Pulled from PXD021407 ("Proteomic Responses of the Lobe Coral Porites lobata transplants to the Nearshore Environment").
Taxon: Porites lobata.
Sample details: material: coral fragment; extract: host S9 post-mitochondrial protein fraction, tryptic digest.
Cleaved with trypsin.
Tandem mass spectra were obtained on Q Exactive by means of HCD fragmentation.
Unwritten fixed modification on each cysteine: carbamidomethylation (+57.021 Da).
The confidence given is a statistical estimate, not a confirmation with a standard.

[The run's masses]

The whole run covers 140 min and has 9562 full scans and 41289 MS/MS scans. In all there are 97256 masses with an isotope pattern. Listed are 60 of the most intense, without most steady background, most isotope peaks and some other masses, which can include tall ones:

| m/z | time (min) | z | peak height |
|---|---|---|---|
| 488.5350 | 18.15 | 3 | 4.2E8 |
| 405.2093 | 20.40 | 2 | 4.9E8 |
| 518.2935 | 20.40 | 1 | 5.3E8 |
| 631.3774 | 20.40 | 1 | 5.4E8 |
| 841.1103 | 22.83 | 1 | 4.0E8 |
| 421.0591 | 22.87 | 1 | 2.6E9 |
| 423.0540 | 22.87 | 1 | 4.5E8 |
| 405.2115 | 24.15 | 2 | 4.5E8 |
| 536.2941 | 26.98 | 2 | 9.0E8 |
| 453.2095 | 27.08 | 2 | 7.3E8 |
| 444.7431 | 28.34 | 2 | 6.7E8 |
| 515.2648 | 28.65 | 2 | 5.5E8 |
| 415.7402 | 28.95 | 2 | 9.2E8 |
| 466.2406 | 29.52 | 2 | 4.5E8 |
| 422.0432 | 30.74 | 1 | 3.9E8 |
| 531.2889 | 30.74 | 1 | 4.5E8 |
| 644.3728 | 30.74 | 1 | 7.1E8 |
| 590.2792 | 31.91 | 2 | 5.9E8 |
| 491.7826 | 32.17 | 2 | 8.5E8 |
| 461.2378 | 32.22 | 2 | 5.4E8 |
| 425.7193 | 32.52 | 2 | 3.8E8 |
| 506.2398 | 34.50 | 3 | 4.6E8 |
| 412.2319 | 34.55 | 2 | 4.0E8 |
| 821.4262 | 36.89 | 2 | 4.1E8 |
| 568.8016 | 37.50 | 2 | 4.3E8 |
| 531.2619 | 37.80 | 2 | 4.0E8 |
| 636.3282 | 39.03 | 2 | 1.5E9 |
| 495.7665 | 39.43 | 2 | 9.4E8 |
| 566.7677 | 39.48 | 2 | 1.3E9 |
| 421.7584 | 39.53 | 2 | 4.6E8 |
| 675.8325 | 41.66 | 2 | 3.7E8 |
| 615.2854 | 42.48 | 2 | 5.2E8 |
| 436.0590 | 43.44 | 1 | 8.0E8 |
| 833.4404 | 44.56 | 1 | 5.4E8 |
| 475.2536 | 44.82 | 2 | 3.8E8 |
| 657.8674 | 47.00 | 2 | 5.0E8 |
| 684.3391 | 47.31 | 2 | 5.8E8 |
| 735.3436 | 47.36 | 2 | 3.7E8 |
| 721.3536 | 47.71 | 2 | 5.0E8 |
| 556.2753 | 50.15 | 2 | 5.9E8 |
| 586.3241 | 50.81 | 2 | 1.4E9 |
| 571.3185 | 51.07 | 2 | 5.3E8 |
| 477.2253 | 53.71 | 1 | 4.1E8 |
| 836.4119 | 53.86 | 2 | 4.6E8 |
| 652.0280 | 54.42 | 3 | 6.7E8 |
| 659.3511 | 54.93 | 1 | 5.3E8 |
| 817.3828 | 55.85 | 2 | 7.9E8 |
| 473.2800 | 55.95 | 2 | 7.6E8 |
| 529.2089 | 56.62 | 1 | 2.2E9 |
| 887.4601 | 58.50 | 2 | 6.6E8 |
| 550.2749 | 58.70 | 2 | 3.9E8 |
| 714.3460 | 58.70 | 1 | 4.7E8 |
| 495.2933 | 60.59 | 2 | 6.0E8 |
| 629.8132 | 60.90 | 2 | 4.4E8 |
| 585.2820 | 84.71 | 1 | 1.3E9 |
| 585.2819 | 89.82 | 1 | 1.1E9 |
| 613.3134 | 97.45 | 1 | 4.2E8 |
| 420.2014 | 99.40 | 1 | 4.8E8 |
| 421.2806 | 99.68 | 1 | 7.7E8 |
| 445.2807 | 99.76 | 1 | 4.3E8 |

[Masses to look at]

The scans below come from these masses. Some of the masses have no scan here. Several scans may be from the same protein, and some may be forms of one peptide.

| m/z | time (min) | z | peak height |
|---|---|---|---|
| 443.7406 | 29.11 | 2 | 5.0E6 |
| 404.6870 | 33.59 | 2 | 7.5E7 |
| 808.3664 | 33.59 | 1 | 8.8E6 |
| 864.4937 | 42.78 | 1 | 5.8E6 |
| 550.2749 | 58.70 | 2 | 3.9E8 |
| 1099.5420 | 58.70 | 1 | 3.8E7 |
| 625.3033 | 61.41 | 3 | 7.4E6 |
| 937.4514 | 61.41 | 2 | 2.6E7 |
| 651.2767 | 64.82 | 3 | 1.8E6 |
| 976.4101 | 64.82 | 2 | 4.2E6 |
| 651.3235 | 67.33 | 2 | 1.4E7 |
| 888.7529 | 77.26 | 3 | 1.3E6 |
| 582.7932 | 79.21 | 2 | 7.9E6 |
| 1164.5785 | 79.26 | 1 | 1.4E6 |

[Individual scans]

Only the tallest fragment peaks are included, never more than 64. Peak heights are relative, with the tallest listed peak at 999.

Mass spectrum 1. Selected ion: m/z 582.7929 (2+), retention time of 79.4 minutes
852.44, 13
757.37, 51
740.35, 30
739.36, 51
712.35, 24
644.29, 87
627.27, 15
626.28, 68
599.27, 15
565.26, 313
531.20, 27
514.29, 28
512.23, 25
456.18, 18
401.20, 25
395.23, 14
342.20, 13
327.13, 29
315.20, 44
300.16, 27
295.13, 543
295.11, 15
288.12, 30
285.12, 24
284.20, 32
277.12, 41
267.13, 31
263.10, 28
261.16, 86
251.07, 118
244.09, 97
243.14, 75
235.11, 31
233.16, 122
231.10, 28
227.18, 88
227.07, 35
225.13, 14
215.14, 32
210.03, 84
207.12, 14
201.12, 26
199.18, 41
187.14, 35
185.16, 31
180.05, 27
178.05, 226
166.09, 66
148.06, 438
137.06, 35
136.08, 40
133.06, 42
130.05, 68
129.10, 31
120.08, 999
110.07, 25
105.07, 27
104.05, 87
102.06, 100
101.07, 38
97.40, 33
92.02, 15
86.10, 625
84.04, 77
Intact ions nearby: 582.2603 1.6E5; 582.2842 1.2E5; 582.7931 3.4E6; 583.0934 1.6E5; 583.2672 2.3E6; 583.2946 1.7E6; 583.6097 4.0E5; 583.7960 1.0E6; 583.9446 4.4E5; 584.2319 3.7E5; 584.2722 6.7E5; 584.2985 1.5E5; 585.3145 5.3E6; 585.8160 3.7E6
Top candidate: DQTEGIILFE
Chance of being right: 99%
Source protein: Beta/gamma crystallin 'Greek key' domain-containing protein (PLOB_00038349, A0ABN8P776)
What each peak is: 84.04 Imm-E-18 | 86.10 Imm-L/I | 101.07 Imm-Q | 102.06 Imm-E | 120.08 Imm-F | 130.05 y1-18 | 148.06 y1 | 199.18 internal II-28 | 227.07 b2-17 | 227.18 internal II | 231.10 internal TE | 233.16 internal LF-28 | 244.09 b2 | 261.16 internal LF | 277.12 y2-18 | 284.20 internal GII | 288.12 internal TEG | 295.13 y2 | 300.16 internal EGI | 327.13 b3-18 | 401.20 internal TEGI | 456.18 b4-18 | 531.20 b5 | 626.28 b6-18 | 644.29 b6 | 739.36 b7-18 | 740.35 b7-17 | 757.37 b7 | 852.44 b8-18

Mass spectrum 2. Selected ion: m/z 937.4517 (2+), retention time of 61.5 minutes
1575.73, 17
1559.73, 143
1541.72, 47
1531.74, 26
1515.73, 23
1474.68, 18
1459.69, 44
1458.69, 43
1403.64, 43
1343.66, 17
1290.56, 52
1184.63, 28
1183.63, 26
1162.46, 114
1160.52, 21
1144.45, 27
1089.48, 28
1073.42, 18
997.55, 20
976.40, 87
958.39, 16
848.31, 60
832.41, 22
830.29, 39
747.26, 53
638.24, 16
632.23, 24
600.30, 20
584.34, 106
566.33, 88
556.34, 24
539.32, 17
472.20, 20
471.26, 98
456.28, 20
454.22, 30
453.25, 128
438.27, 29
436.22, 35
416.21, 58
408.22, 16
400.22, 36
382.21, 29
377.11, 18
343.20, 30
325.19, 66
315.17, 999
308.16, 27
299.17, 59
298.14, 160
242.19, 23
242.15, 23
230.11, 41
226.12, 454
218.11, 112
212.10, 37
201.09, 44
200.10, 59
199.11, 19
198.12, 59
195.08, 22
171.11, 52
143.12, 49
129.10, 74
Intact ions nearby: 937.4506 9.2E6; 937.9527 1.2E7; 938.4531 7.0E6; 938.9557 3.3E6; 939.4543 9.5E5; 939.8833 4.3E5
Top candidate: GLQTALKPGMWCDTPQA
Chance of being right: 99%
Source protein: Beta/gamma crystallin 'Greek key' domain-containing protein (PLOB_00038349, A0ABN8P776)
What each peak is: 143.12 a2 | 171.11 b2 | 198.12 internal PQ-28 | 199.11 internal TP | 200.10 y2-18 | 201.09 y2-17 | 212.10 internal QT-18 | 218.11 y2 | 226.12 internal PQ | 230.11 internal QT | 242.15 internal LQ | 242.19 internal LK | 298.14 y3-17 | 299.17 b3 | 315.17 y3 | 325.19 internal LQT-18 | 343.20 internal LQT | 377.11 internal CDT | 382.21 b4-18 | 400.22 b4 | 416.21 y4 | 453.25 b5-18 | 471.26 b5 | 472.20 internal PGMW | 556.34 a6 | 566.33 b6-18 | 584.34 b6 | 632.23 internal PGMWC | 747.26 internal PGMWCD | 997.55 b10 | 1144.45 y10-18 | 1162.46 y10 | 1183.63 b11 | 1184.63 b11 13C | 1290.56 y11 | 1343.66 b12 | 1403.64 y12 | 1458.69 b13 | 1459.69 b13 13C | 1474.68 y13 | 1531.74 a14 | 1541.72 b14-18 | 1559.73 b14 | 1575.73 y14

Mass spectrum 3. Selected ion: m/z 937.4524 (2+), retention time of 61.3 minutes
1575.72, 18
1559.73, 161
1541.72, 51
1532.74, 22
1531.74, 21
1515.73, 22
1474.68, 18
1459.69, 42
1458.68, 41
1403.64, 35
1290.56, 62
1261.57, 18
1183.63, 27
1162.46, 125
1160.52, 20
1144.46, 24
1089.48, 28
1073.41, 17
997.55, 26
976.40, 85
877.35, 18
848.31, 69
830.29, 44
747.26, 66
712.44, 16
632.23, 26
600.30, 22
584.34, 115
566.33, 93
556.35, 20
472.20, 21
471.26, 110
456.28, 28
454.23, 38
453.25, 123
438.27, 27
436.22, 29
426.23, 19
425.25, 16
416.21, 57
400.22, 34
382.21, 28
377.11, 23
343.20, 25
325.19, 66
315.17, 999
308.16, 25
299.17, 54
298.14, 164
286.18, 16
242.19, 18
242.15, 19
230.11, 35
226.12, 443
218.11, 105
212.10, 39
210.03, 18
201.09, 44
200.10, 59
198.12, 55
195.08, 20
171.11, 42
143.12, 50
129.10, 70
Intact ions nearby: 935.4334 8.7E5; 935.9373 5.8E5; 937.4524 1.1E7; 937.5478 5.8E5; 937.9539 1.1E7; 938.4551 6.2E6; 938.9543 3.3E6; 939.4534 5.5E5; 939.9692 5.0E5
The same precursor as scan 2 and at about the same time. The peaks in common include that scan's y2, y3, y4, y10, y11, y12, y13 and y14.
Top candidate: GLQTALKPGMWCDTPQA
Chance of being right: 99%
Source protein: Beta/gamma crystallin 'Greek key' domain-containing protein (PLOB_00038349, A0ABN8P776)
What each peak is: 143.12 a2 | 171.11 b2 | 198.12 internal PQ-28 | 200.10 y2-18 | 201.09 y2-17 | 212.10 internal QT-18 | 218.11 y2 | 226.12 internal PQ | 230.11 internal QT | 242.15 internal LQ | 242.19 internal LK | 286.18 internal TAL | 298.14 y3-17 | 299.17 b3 | 315.17 y3 | 325.19 internal LQT-18 | 343.20 internal LQT | 377.11 internal CDT | 382.21 b4-18 | 400.22 b4 | 416.21 y4 | 453.25 b5-18 | 454.23 b5-17 | 471.26 b5 | 472.20 internal PGMW | 556.35 a6 | 566.33 b6-18 | 584.34 b6 | 632.23 internal PGMWC | 712.44 b7 | 747.26 internal PGMWCD | 877.35 y7 | 997.55 b10 | 1144.46 y10-18 | 1162.46 y10 | 1183.63 b11 | 1290.56 y11 | 1403.64 y12 | 1458.68 b13 | 1459.69 b13 13C | 1474.68 y13 | 1531.74 a14 | 1532.74 a14 13C | 1541.72 b14-18 | 1559.73 b14 | 1575.72 y14

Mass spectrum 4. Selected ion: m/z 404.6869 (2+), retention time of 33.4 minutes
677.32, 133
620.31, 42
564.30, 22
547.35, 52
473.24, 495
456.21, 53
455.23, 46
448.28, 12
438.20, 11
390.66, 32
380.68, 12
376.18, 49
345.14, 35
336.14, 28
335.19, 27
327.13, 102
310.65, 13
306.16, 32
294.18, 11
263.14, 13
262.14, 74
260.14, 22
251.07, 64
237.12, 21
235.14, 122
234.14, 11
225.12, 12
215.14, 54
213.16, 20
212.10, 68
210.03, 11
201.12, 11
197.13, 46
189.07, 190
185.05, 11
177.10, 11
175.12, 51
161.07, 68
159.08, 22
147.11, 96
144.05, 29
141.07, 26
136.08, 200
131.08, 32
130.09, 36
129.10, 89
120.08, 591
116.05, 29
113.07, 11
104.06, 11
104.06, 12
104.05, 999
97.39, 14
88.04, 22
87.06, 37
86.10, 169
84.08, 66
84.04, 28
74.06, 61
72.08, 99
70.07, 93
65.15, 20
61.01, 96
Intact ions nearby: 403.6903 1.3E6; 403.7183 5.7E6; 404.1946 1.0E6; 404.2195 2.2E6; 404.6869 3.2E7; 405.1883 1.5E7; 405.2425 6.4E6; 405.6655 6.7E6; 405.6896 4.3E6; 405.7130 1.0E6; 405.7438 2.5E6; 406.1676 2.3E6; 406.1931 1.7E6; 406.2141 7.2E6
Top candidate: MGFPNDK
Chance of being right: 99%
Source protein: Beta/gamma crystallin 'Greek key' domain-containing protein (PLOB_00038349, A0ABN8P776)
What each peak is: 70.07 Imm-P | 84.08 Imm-K-17 | 87.06 Imm-N | 88.04 Imm-D | 104.05 Imm-M | 120.08 Imm-F | 129.10 y1-18 | 130.09 y1-17 | 147.11 y1 | 161.07 a2 | 189.07 b2 | 212.10 internal PN | 237.12 y4(2+) | 262.14 y2 | 310.65 y5(2+) | 327.13 internal PND | 336.14 b3 | 376.18 y3 | 455.23 y4-18 | 456.21 y4-17 | 473.24 y4 | 620.31 y5 | 677.32 y6

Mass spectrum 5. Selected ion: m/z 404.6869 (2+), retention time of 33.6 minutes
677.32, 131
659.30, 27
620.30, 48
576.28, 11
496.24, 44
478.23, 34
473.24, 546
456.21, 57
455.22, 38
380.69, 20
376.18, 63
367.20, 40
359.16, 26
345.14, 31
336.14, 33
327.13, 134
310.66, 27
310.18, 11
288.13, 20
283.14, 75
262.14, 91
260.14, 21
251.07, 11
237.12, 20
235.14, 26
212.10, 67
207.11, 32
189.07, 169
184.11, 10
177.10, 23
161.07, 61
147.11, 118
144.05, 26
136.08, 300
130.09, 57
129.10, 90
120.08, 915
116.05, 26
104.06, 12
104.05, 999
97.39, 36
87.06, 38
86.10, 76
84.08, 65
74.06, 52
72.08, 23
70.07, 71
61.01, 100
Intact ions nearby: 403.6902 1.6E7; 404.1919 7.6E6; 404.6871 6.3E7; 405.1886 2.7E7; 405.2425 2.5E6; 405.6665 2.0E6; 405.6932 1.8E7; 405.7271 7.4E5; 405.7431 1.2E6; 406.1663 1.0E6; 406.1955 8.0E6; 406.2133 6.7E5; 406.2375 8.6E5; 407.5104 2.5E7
Same precursor as scan 4 and at about the same time. The peaks in common include that scan's y1, y2, y3, y4, y4(2+), y5, y5(2+) and y6.
Top candidate: MGFPNDK
Chance of being right: 99%
Source protein: Beta/gamma crystallin 'Greek key' domain-containing protein (PLOB_00038349, A0ABN8P776)
What each peak is: 70.07 Imm-P | 84.08 Imm-K-17 | 87.06 Imm-N | 104.05 Imm-M | 120.08 Imm-F | 129.10 y1-18 | 130.09 y1-17 | 147.11 y1 | 161.07 a2 | 184.11 internal PN-28 | 189.07 b2 | 212.10 internal PN | 237.12 y4(2+) | 262.14 y2 | 310.66 y5(2+) | 327.13 internal PND | 336.14 b3 | 359.16 y3-17 | 376.18 y3 | 455.22 y4-18 | 456.21 y4-17 | 473.24 y4 | 620.30 y5 | 677.32 y6

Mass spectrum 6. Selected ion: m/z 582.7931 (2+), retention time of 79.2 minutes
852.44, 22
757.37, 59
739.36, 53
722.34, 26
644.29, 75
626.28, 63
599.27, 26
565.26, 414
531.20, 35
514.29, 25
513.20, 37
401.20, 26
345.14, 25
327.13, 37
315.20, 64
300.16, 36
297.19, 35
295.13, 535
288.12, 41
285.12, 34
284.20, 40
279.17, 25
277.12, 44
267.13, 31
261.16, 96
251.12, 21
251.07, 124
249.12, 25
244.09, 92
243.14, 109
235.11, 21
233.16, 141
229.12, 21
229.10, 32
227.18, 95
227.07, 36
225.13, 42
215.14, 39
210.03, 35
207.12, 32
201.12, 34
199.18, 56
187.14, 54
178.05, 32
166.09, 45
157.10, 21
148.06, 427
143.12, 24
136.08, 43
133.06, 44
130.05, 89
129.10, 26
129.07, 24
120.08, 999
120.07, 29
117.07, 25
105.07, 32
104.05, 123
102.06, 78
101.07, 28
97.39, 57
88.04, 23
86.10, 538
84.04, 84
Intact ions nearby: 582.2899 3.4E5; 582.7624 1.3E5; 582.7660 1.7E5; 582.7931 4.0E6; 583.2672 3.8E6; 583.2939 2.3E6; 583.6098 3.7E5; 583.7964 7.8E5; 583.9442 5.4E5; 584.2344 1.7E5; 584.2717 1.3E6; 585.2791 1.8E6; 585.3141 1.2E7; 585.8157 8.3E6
Same precursor as scan 1 and at about the same time. Shared peaks include that scan's b2, b5, b6, b7, y1 and y2.
Top candidate: DQTEGIILFE
Chance of being right: 99%
Source protein: Beta/gamma crystallin 'Greek key' domain-containing protein (PLOB_00038349, A0ABN8P776)
What each peak is: 84.04 Imm-E-18 | 86.10 Imm-L/I | 88.04 a1 | 101.07 Imm-Q | 102.06 Imm-E | 120.08 Imm-F | 130.05 y1-18 | 148.06 y1 | 199.18 internal II-28 | 227.07 b2-17 | 227.18 internal II | 233.16 internal LF-28 | 244.09 b2 | 261.16 internal LF | 277.12 y2-18 | 284.20 internal GII | 288.12 internal TEG | 295.13 y2 | 300.16 internal EGI | 327.13 b3-18 | 345.14 b3 | 401.20 internal TEGI | 513.20 b5-18 | 531.20 b5 | 626.28 b6-18 | 644.29 b6 | 739.36 b7-18 | 757.37 b7 | 852.44 b8-18

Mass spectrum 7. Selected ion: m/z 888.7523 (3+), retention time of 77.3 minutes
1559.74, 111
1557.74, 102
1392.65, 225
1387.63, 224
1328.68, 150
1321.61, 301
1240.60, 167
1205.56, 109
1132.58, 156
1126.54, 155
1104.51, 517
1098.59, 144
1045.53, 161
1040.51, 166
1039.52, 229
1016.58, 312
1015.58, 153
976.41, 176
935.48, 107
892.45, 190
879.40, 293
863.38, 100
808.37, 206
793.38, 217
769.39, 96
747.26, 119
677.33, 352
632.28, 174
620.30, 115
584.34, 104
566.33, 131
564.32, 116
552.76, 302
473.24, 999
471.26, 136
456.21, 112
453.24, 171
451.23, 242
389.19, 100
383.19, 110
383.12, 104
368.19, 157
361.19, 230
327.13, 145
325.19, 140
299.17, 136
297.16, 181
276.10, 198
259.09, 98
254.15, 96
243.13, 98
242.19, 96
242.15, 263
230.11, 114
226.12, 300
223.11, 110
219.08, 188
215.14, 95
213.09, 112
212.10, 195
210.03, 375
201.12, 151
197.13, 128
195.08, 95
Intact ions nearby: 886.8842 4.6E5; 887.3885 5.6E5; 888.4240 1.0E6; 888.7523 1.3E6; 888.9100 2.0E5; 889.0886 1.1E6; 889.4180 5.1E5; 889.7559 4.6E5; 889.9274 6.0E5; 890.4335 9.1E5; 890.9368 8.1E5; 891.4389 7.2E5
Top candidate: GLQTALKPGMWCDTPQAMGFPNDK selected as M+1
Chance of being right: 90%
Source protein: Beta/gamma crystallin 'Greek key' domain-containing protein (PLOB_00038349, A0ABN8P776)
What each peak is: 297.16 internal PQA | 299.17 b3 | 327.13 internal PND | 383.19 b4-17 | 453.24 b5-18 | 456.21 y4-17 | 471.26 b5 | 473.24 y4 | 552.76 y10(2+) | 566.33 b6-18 | 584.34 b6 | 620.30 y5 | 677.33 y6 | 747.26 internal PGMWCD | 808.37 y7 | 879.40 y8 | 976.41 y17(2+) | 1104.51 y10 | 1205.56 y11 | 1559.74 b14

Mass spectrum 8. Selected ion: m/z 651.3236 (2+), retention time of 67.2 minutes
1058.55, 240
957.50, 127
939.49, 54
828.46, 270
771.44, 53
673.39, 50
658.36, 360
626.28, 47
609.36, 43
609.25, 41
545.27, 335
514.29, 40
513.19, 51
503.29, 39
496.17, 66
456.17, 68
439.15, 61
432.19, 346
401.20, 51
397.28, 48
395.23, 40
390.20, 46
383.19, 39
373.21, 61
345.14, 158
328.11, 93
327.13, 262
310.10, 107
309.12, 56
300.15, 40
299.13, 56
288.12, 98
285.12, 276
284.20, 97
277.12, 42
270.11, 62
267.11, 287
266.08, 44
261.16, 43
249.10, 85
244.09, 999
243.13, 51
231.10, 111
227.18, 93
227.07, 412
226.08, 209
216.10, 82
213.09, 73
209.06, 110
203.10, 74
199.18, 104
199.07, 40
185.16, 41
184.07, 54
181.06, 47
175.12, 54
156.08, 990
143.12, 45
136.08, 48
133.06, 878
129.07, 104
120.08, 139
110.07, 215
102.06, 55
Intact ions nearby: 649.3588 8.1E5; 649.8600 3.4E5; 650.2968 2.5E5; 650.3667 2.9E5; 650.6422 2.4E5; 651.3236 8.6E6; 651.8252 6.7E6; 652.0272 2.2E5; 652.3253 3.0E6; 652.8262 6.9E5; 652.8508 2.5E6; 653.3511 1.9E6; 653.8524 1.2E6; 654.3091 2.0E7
Against scan 6, the neutral mass is about 137.06 Da heavier. The peaks in common include scan 6's b2 and b3. Shifted by that mass: scan 6's y1 to 285.12 (y2 here), y2 to 432.19 (y3 here).
Top candidate: DQTEGIILFEH
Chance of being right: 99%
Source protein: Beta/gamma crystallin 'Greek key' domain-containing protein (PLOB_00038349, A0ABN8P776)
What each peak is: 102.06 Imm-E | 110.07 Imm-H | 120.08 Imm-F | 156.08 y1 | 199.18 internal II-28 | 203.10 internal TE-28 | 213.09 internal TE-18 | 216.10 a2 | 226.08 b2-18 | 227.07 b2-17 | 227.18 internal II | 231.10 internal TE | 244.09 b2 | 261.16 internal LF | 267.11 y2-18 | 270.11 internal TEG-18 | 277.12 internal FE | 284.20 internal GII | 285.12 y2 | 288.12 internal TEG | 300.15 internal EGI | 327.13 b3-18 | 328.11 b3-17 | 345.14 b3 | 390.20 internal LFE | 397.28 internal GIIL | 401.20 internal TEGI | 432.19 y3 | 456.17 b4-18 | 503.29 internal ILFE | 513.19 b5-18 | 545.27 y4 | 626.28 b6-18 | 658.36 y5 | 771.44 y6 | 828.46 y7 | 939.49 y8-18 | 957.50 y8 | 1058.55 y9

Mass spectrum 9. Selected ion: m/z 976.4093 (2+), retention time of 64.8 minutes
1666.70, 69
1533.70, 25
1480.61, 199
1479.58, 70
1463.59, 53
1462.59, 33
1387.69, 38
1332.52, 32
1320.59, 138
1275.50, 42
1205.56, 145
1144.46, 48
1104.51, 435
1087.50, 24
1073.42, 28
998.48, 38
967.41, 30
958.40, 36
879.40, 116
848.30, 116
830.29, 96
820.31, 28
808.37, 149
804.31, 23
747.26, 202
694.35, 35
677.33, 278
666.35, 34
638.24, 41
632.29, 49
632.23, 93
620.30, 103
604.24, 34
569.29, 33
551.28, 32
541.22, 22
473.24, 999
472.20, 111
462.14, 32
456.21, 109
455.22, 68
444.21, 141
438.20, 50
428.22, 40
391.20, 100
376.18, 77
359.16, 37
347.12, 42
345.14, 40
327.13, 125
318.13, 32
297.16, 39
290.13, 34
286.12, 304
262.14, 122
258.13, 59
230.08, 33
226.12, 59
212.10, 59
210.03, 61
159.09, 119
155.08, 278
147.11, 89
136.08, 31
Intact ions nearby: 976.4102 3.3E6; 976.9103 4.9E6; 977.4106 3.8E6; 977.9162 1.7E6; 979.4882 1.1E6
Against scan 4, the neutral mass is about 1143.44 Da heavier. Recurring here: that scan's y1, y2, y3, y4, y5 and y6. Shifted by that mass: scan 4's b2 to 1332.52 (b12 here), b3 to 1479.58 (b13 here).
Top candidate: PGMWCDTPQAMGFPNDK
Chance of being right: 99%
Source protein: Beta/gamma crystallin 'Greek key' domain-containing protein (PLOB_00038349, A0ABN8P776)
What each peak is: 147.11 y1 | 155.08 b2 | 159.09 Imm-W | 212.10 internal PN | 226.12 internal PQ | 230.08 internal ND | 258.13 a3 | 262.14 y2 | 286.12 b3 | 290.13 internal MW-28 | 297.16 internal PQA | 318.13 internal MW | 327.13 internal PND | 347.12 internal WC | 359.16 y3-17 | 376.18 y3 | 444.21 a4 | 455.22 y4-18 | 456.21 y4-17 | 462.14 internal WCD | 472.20 b4 | 473.24 y4 | 604.24 a5 | 620.30 y5 | 632.23 b5 | 632.29 internal PQAMGF | 677.33 y6 | 747.26 b6 | 808.37 y7 | 820.31 a7 | 830.29 b7-18 | 848.30 b7 | 879.40 y8 | 967.41 precursor-18(2+) | 1073.42 b9 | 1087.50 y10-17 | 1104.51 y10 | 1144.46 b10 | 1205.56 y11 | 1275.50 b11 | 1320.59 y12 | 1332.52 b12 | 1463.59 y13-17 | 1479.58 b13 | 1480.61 y13 | 1666.70 y14

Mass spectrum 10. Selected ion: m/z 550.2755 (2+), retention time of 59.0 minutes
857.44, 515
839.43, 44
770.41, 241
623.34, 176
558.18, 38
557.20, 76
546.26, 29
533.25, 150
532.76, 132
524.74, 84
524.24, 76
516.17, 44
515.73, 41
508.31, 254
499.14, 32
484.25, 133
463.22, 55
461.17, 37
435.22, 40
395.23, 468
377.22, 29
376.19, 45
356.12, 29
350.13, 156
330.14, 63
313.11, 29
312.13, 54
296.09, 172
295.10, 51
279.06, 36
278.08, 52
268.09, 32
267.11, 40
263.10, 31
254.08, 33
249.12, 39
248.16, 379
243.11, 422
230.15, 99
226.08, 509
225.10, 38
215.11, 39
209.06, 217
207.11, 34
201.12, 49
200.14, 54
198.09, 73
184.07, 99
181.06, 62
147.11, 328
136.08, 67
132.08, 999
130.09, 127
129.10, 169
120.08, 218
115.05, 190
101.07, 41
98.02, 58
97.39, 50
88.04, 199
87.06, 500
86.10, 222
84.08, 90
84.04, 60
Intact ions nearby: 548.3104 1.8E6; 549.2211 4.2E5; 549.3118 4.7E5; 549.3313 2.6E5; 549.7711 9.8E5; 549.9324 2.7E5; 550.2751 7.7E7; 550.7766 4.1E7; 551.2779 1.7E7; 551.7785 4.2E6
Top candidate: NQSFDIFTK
Chance of being right: 99%
Source protein: Beta/gamma crystallin 'Greek key' domain-containing protein (PLOB_00038349, A0ABN8P776)
What each peak is: 84.04 Imm-Q-17 | 84.08 Imm-K-17 | 86.10 Imm-L/I | 87.06 a1 | 88.04 Imm-D | 101.07 Imm-Q | 120.08 Imm-F | 129.10 y1-18 | 130.09 y1-17 | 147.11 y1 | 215.11 a2 | 225.10 b2-18 | 226.08 b2-17 | 230.15 y2-18 | 243.11 b2 | 248.16 y2 | 249.12 internal FT | 263.10 internal FD | 312.13 b3-18 | 313.11 b3-17 | 330.14 b3 | 350.13 internal SFD | 376.19 internal FDI | 377.22 y3-18 | 395.23 y3 | 463.22 internal SFDI | 484.25 y8-18(2+) | 508.31 y4 | 623.34 y5 | 770.41 y6 | 839.43 y7-18 | 857.44 y7

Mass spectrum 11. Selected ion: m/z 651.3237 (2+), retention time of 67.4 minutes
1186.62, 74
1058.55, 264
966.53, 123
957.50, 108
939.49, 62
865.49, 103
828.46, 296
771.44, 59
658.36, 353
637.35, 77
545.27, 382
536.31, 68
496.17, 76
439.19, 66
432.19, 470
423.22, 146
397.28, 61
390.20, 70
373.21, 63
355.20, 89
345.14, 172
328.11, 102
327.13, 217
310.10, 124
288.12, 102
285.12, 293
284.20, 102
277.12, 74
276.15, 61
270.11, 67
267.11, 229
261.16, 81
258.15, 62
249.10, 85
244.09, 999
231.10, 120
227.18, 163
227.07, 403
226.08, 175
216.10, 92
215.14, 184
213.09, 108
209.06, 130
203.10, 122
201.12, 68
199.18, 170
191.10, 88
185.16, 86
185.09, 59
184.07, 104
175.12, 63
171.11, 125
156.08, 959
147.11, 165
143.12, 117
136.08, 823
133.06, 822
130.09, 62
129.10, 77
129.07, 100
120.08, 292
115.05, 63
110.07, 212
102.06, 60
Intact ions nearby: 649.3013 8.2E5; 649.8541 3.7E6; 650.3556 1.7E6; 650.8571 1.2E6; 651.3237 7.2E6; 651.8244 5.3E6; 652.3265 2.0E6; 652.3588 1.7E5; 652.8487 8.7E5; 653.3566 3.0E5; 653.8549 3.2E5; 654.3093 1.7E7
Same precursor as scan 8 and at about the same time. The peaks in common include scan 8's y2, y3, y4, y5, y6, y7, y8 and y9.
Top candidate: DQTEGIILFEH
Chance of being right: 99%
Source protein: Beta/gamma crystallin 'Greek key' domain-containing protein (PLOB_00038349, A0ABN8P776)
What each peak is: 102.06 Imm-E | 110.07 Imm-H | 120.08 Imm-F | 143.12 internal GI-28 | 156.08 y1 | 171.11 internal GI | 199.18 internal II-28 | 203.10 internal TE-28 | 213.09 internal TE-18 | 216.10 a2 | 226.08 b2-18 | 227.07 b2-17 | 227.18 internal II | 231.10 internal TE | 244.09 b2 | 261.16 internal LF | 267.11 y2-18 | 270.11 internal TEG-18 | 277.12 internal FE | 284.20 internal GII | 285.12 y2 | 288.12 internal TEG | 327.13 b3-18 | 328.11 b3-17 | 345.14 b3 | 390.20 internal LFE | 397.28 internal GIIL | 432.19 y3 | 545.27 y4 | 658.36 y5 | 771.44 y6 | 828.46 y7 | 939.49 y8-18 | 957.50 y8 | 1058.55 y9 | 1186.62 y10

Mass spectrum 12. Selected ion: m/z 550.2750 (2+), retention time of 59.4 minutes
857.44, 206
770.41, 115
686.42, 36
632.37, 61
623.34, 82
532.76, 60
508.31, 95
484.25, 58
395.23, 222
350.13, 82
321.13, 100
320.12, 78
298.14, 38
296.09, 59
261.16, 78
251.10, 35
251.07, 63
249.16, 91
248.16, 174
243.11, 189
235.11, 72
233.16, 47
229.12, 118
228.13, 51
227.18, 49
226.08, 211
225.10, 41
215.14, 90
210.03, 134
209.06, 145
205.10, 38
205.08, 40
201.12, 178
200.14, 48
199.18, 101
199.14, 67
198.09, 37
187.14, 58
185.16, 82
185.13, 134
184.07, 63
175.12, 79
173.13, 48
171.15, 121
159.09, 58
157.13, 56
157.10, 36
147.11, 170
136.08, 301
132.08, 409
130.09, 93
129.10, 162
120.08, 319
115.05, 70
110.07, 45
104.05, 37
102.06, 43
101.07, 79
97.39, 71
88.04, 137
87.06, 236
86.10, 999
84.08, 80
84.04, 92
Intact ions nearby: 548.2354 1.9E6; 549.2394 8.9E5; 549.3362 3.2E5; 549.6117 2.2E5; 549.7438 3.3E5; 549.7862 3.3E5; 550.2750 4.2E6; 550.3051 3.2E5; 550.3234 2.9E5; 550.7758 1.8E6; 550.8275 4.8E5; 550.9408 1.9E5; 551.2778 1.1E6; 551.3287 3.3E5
Same precursor as scan 10 and at about the same time. Recurring here: scan 10's b2, y1, y2, y3, y4, y5, y6 and y7.
Top candidate: NQSFDIFTK
Chance of being right: 99%
Source protein: Beta/gamma crystallin 'Greek key' domain-containing protein (PLOB_00038349, A0ABN8P776)
What each peak is: 84.04 Imm-Q-17 | 84.08 Imm-K-17 | 86.10 Imm-L/I | 87.06 a1 | 88.04 Imm-D | 101.07 Imm-Q | 120.08 Imm-F | 129.10 y1-18 | 130.09 y1-17 | 147.11 y1 | 201.12 internal DI-28 | 225.10 b2-18 | 226.08 b2-17 | 229.12 internal DI | 233.16 internal IF-28 | 235.11 internal SF | 243.11 b2 | 248.16 y2 | 261.16 internal IF | 350.13 internal SFD | 395.23 y3 | 484.25 y8-18(2+) | 508.31 y4 | 623.34 y5 | 770.41 y6 | 857.44 y7

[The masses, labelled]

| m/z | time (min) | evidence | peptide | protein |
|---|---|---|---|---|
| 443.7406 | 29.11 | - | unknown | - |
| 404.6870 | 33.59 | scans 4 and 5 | MGFPNDK | Beta/gamma crystallin 'Greek key' domain-containing protein (A0ABN8P776) |
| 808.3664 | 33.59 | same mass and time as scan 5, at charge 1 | MGFPNDK | Beta/gamma crystallin 'Greek key' domain-containing protein (A0ABN8P776) |
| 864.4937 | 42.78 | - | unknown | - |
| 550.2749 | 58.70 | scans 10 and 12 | NQSFDIFTK | Beta/gamma crystallin 'Greek key' domain-containing protein (A0ABN8P776) |
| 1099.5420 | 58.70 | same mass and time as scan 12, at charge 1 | NQSFDIFTK | Beta/gamma crystallin 'Greek key' domain-containing protein (A0ABN8P776) |
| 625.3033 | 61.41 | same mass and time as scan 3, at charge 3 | GLQTALKPGMWCDTPQA | Beta/gamma crystallin 'Greek key' domain-containing protein (A0ABN8P776) |
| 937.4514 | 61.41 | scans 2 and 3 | GLQTALKPGMWCDTPQA | Beta/gamma crystallin 'Greek key' domain-containing protein (A0ABN8P776) |
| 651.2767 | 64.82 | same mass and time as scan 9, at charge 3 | PGMWCDTPQAMGFPNDK | Beta/gamma crystallin 'Greek key' domain-containing protein (A0ABN8P776) |
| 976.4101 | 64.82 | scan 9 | PGMWCDTPQAMGFPNDK | Beta/gamma crystallin 'Greek key' domain-containing protein (A0ABN8P776) |
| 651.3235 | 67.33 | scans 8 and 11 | DQTEGIILFEH | Beta/gamma crystallin 'Greek key' domain-containing protein (A0ABN8P776) |
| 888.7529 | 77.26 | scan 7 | GLQTALKPGMWCDTPQAMGFPNDK selected as M+1 | Beta/gamma crystallin 'Greek key' domain-containing protein (A0ABN8P776) |
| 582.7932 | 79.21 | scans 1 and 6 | DQTEGIILFE | Beta/gamma crystallin 'Greek key' domain-containing protein (A0ABN8P776) |
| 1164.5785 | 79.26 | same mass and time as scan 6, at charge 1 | DQTEGIILFE | Beta/gamma crystallin 'Greek key' domain-containing protein (A0ABN8P776) |

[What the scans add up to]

- Scans 1, 2, 3, 4, 5, 6, 7, 8, 9, 10, 11 and 12: 7 peptides of Beta/gamma crystallin 'Greek key' domain-containing protein (PLOB_00038349, A0ABN8P776). These scans cover residues 83-93, 131-139 and 144-167 of its 174 residues.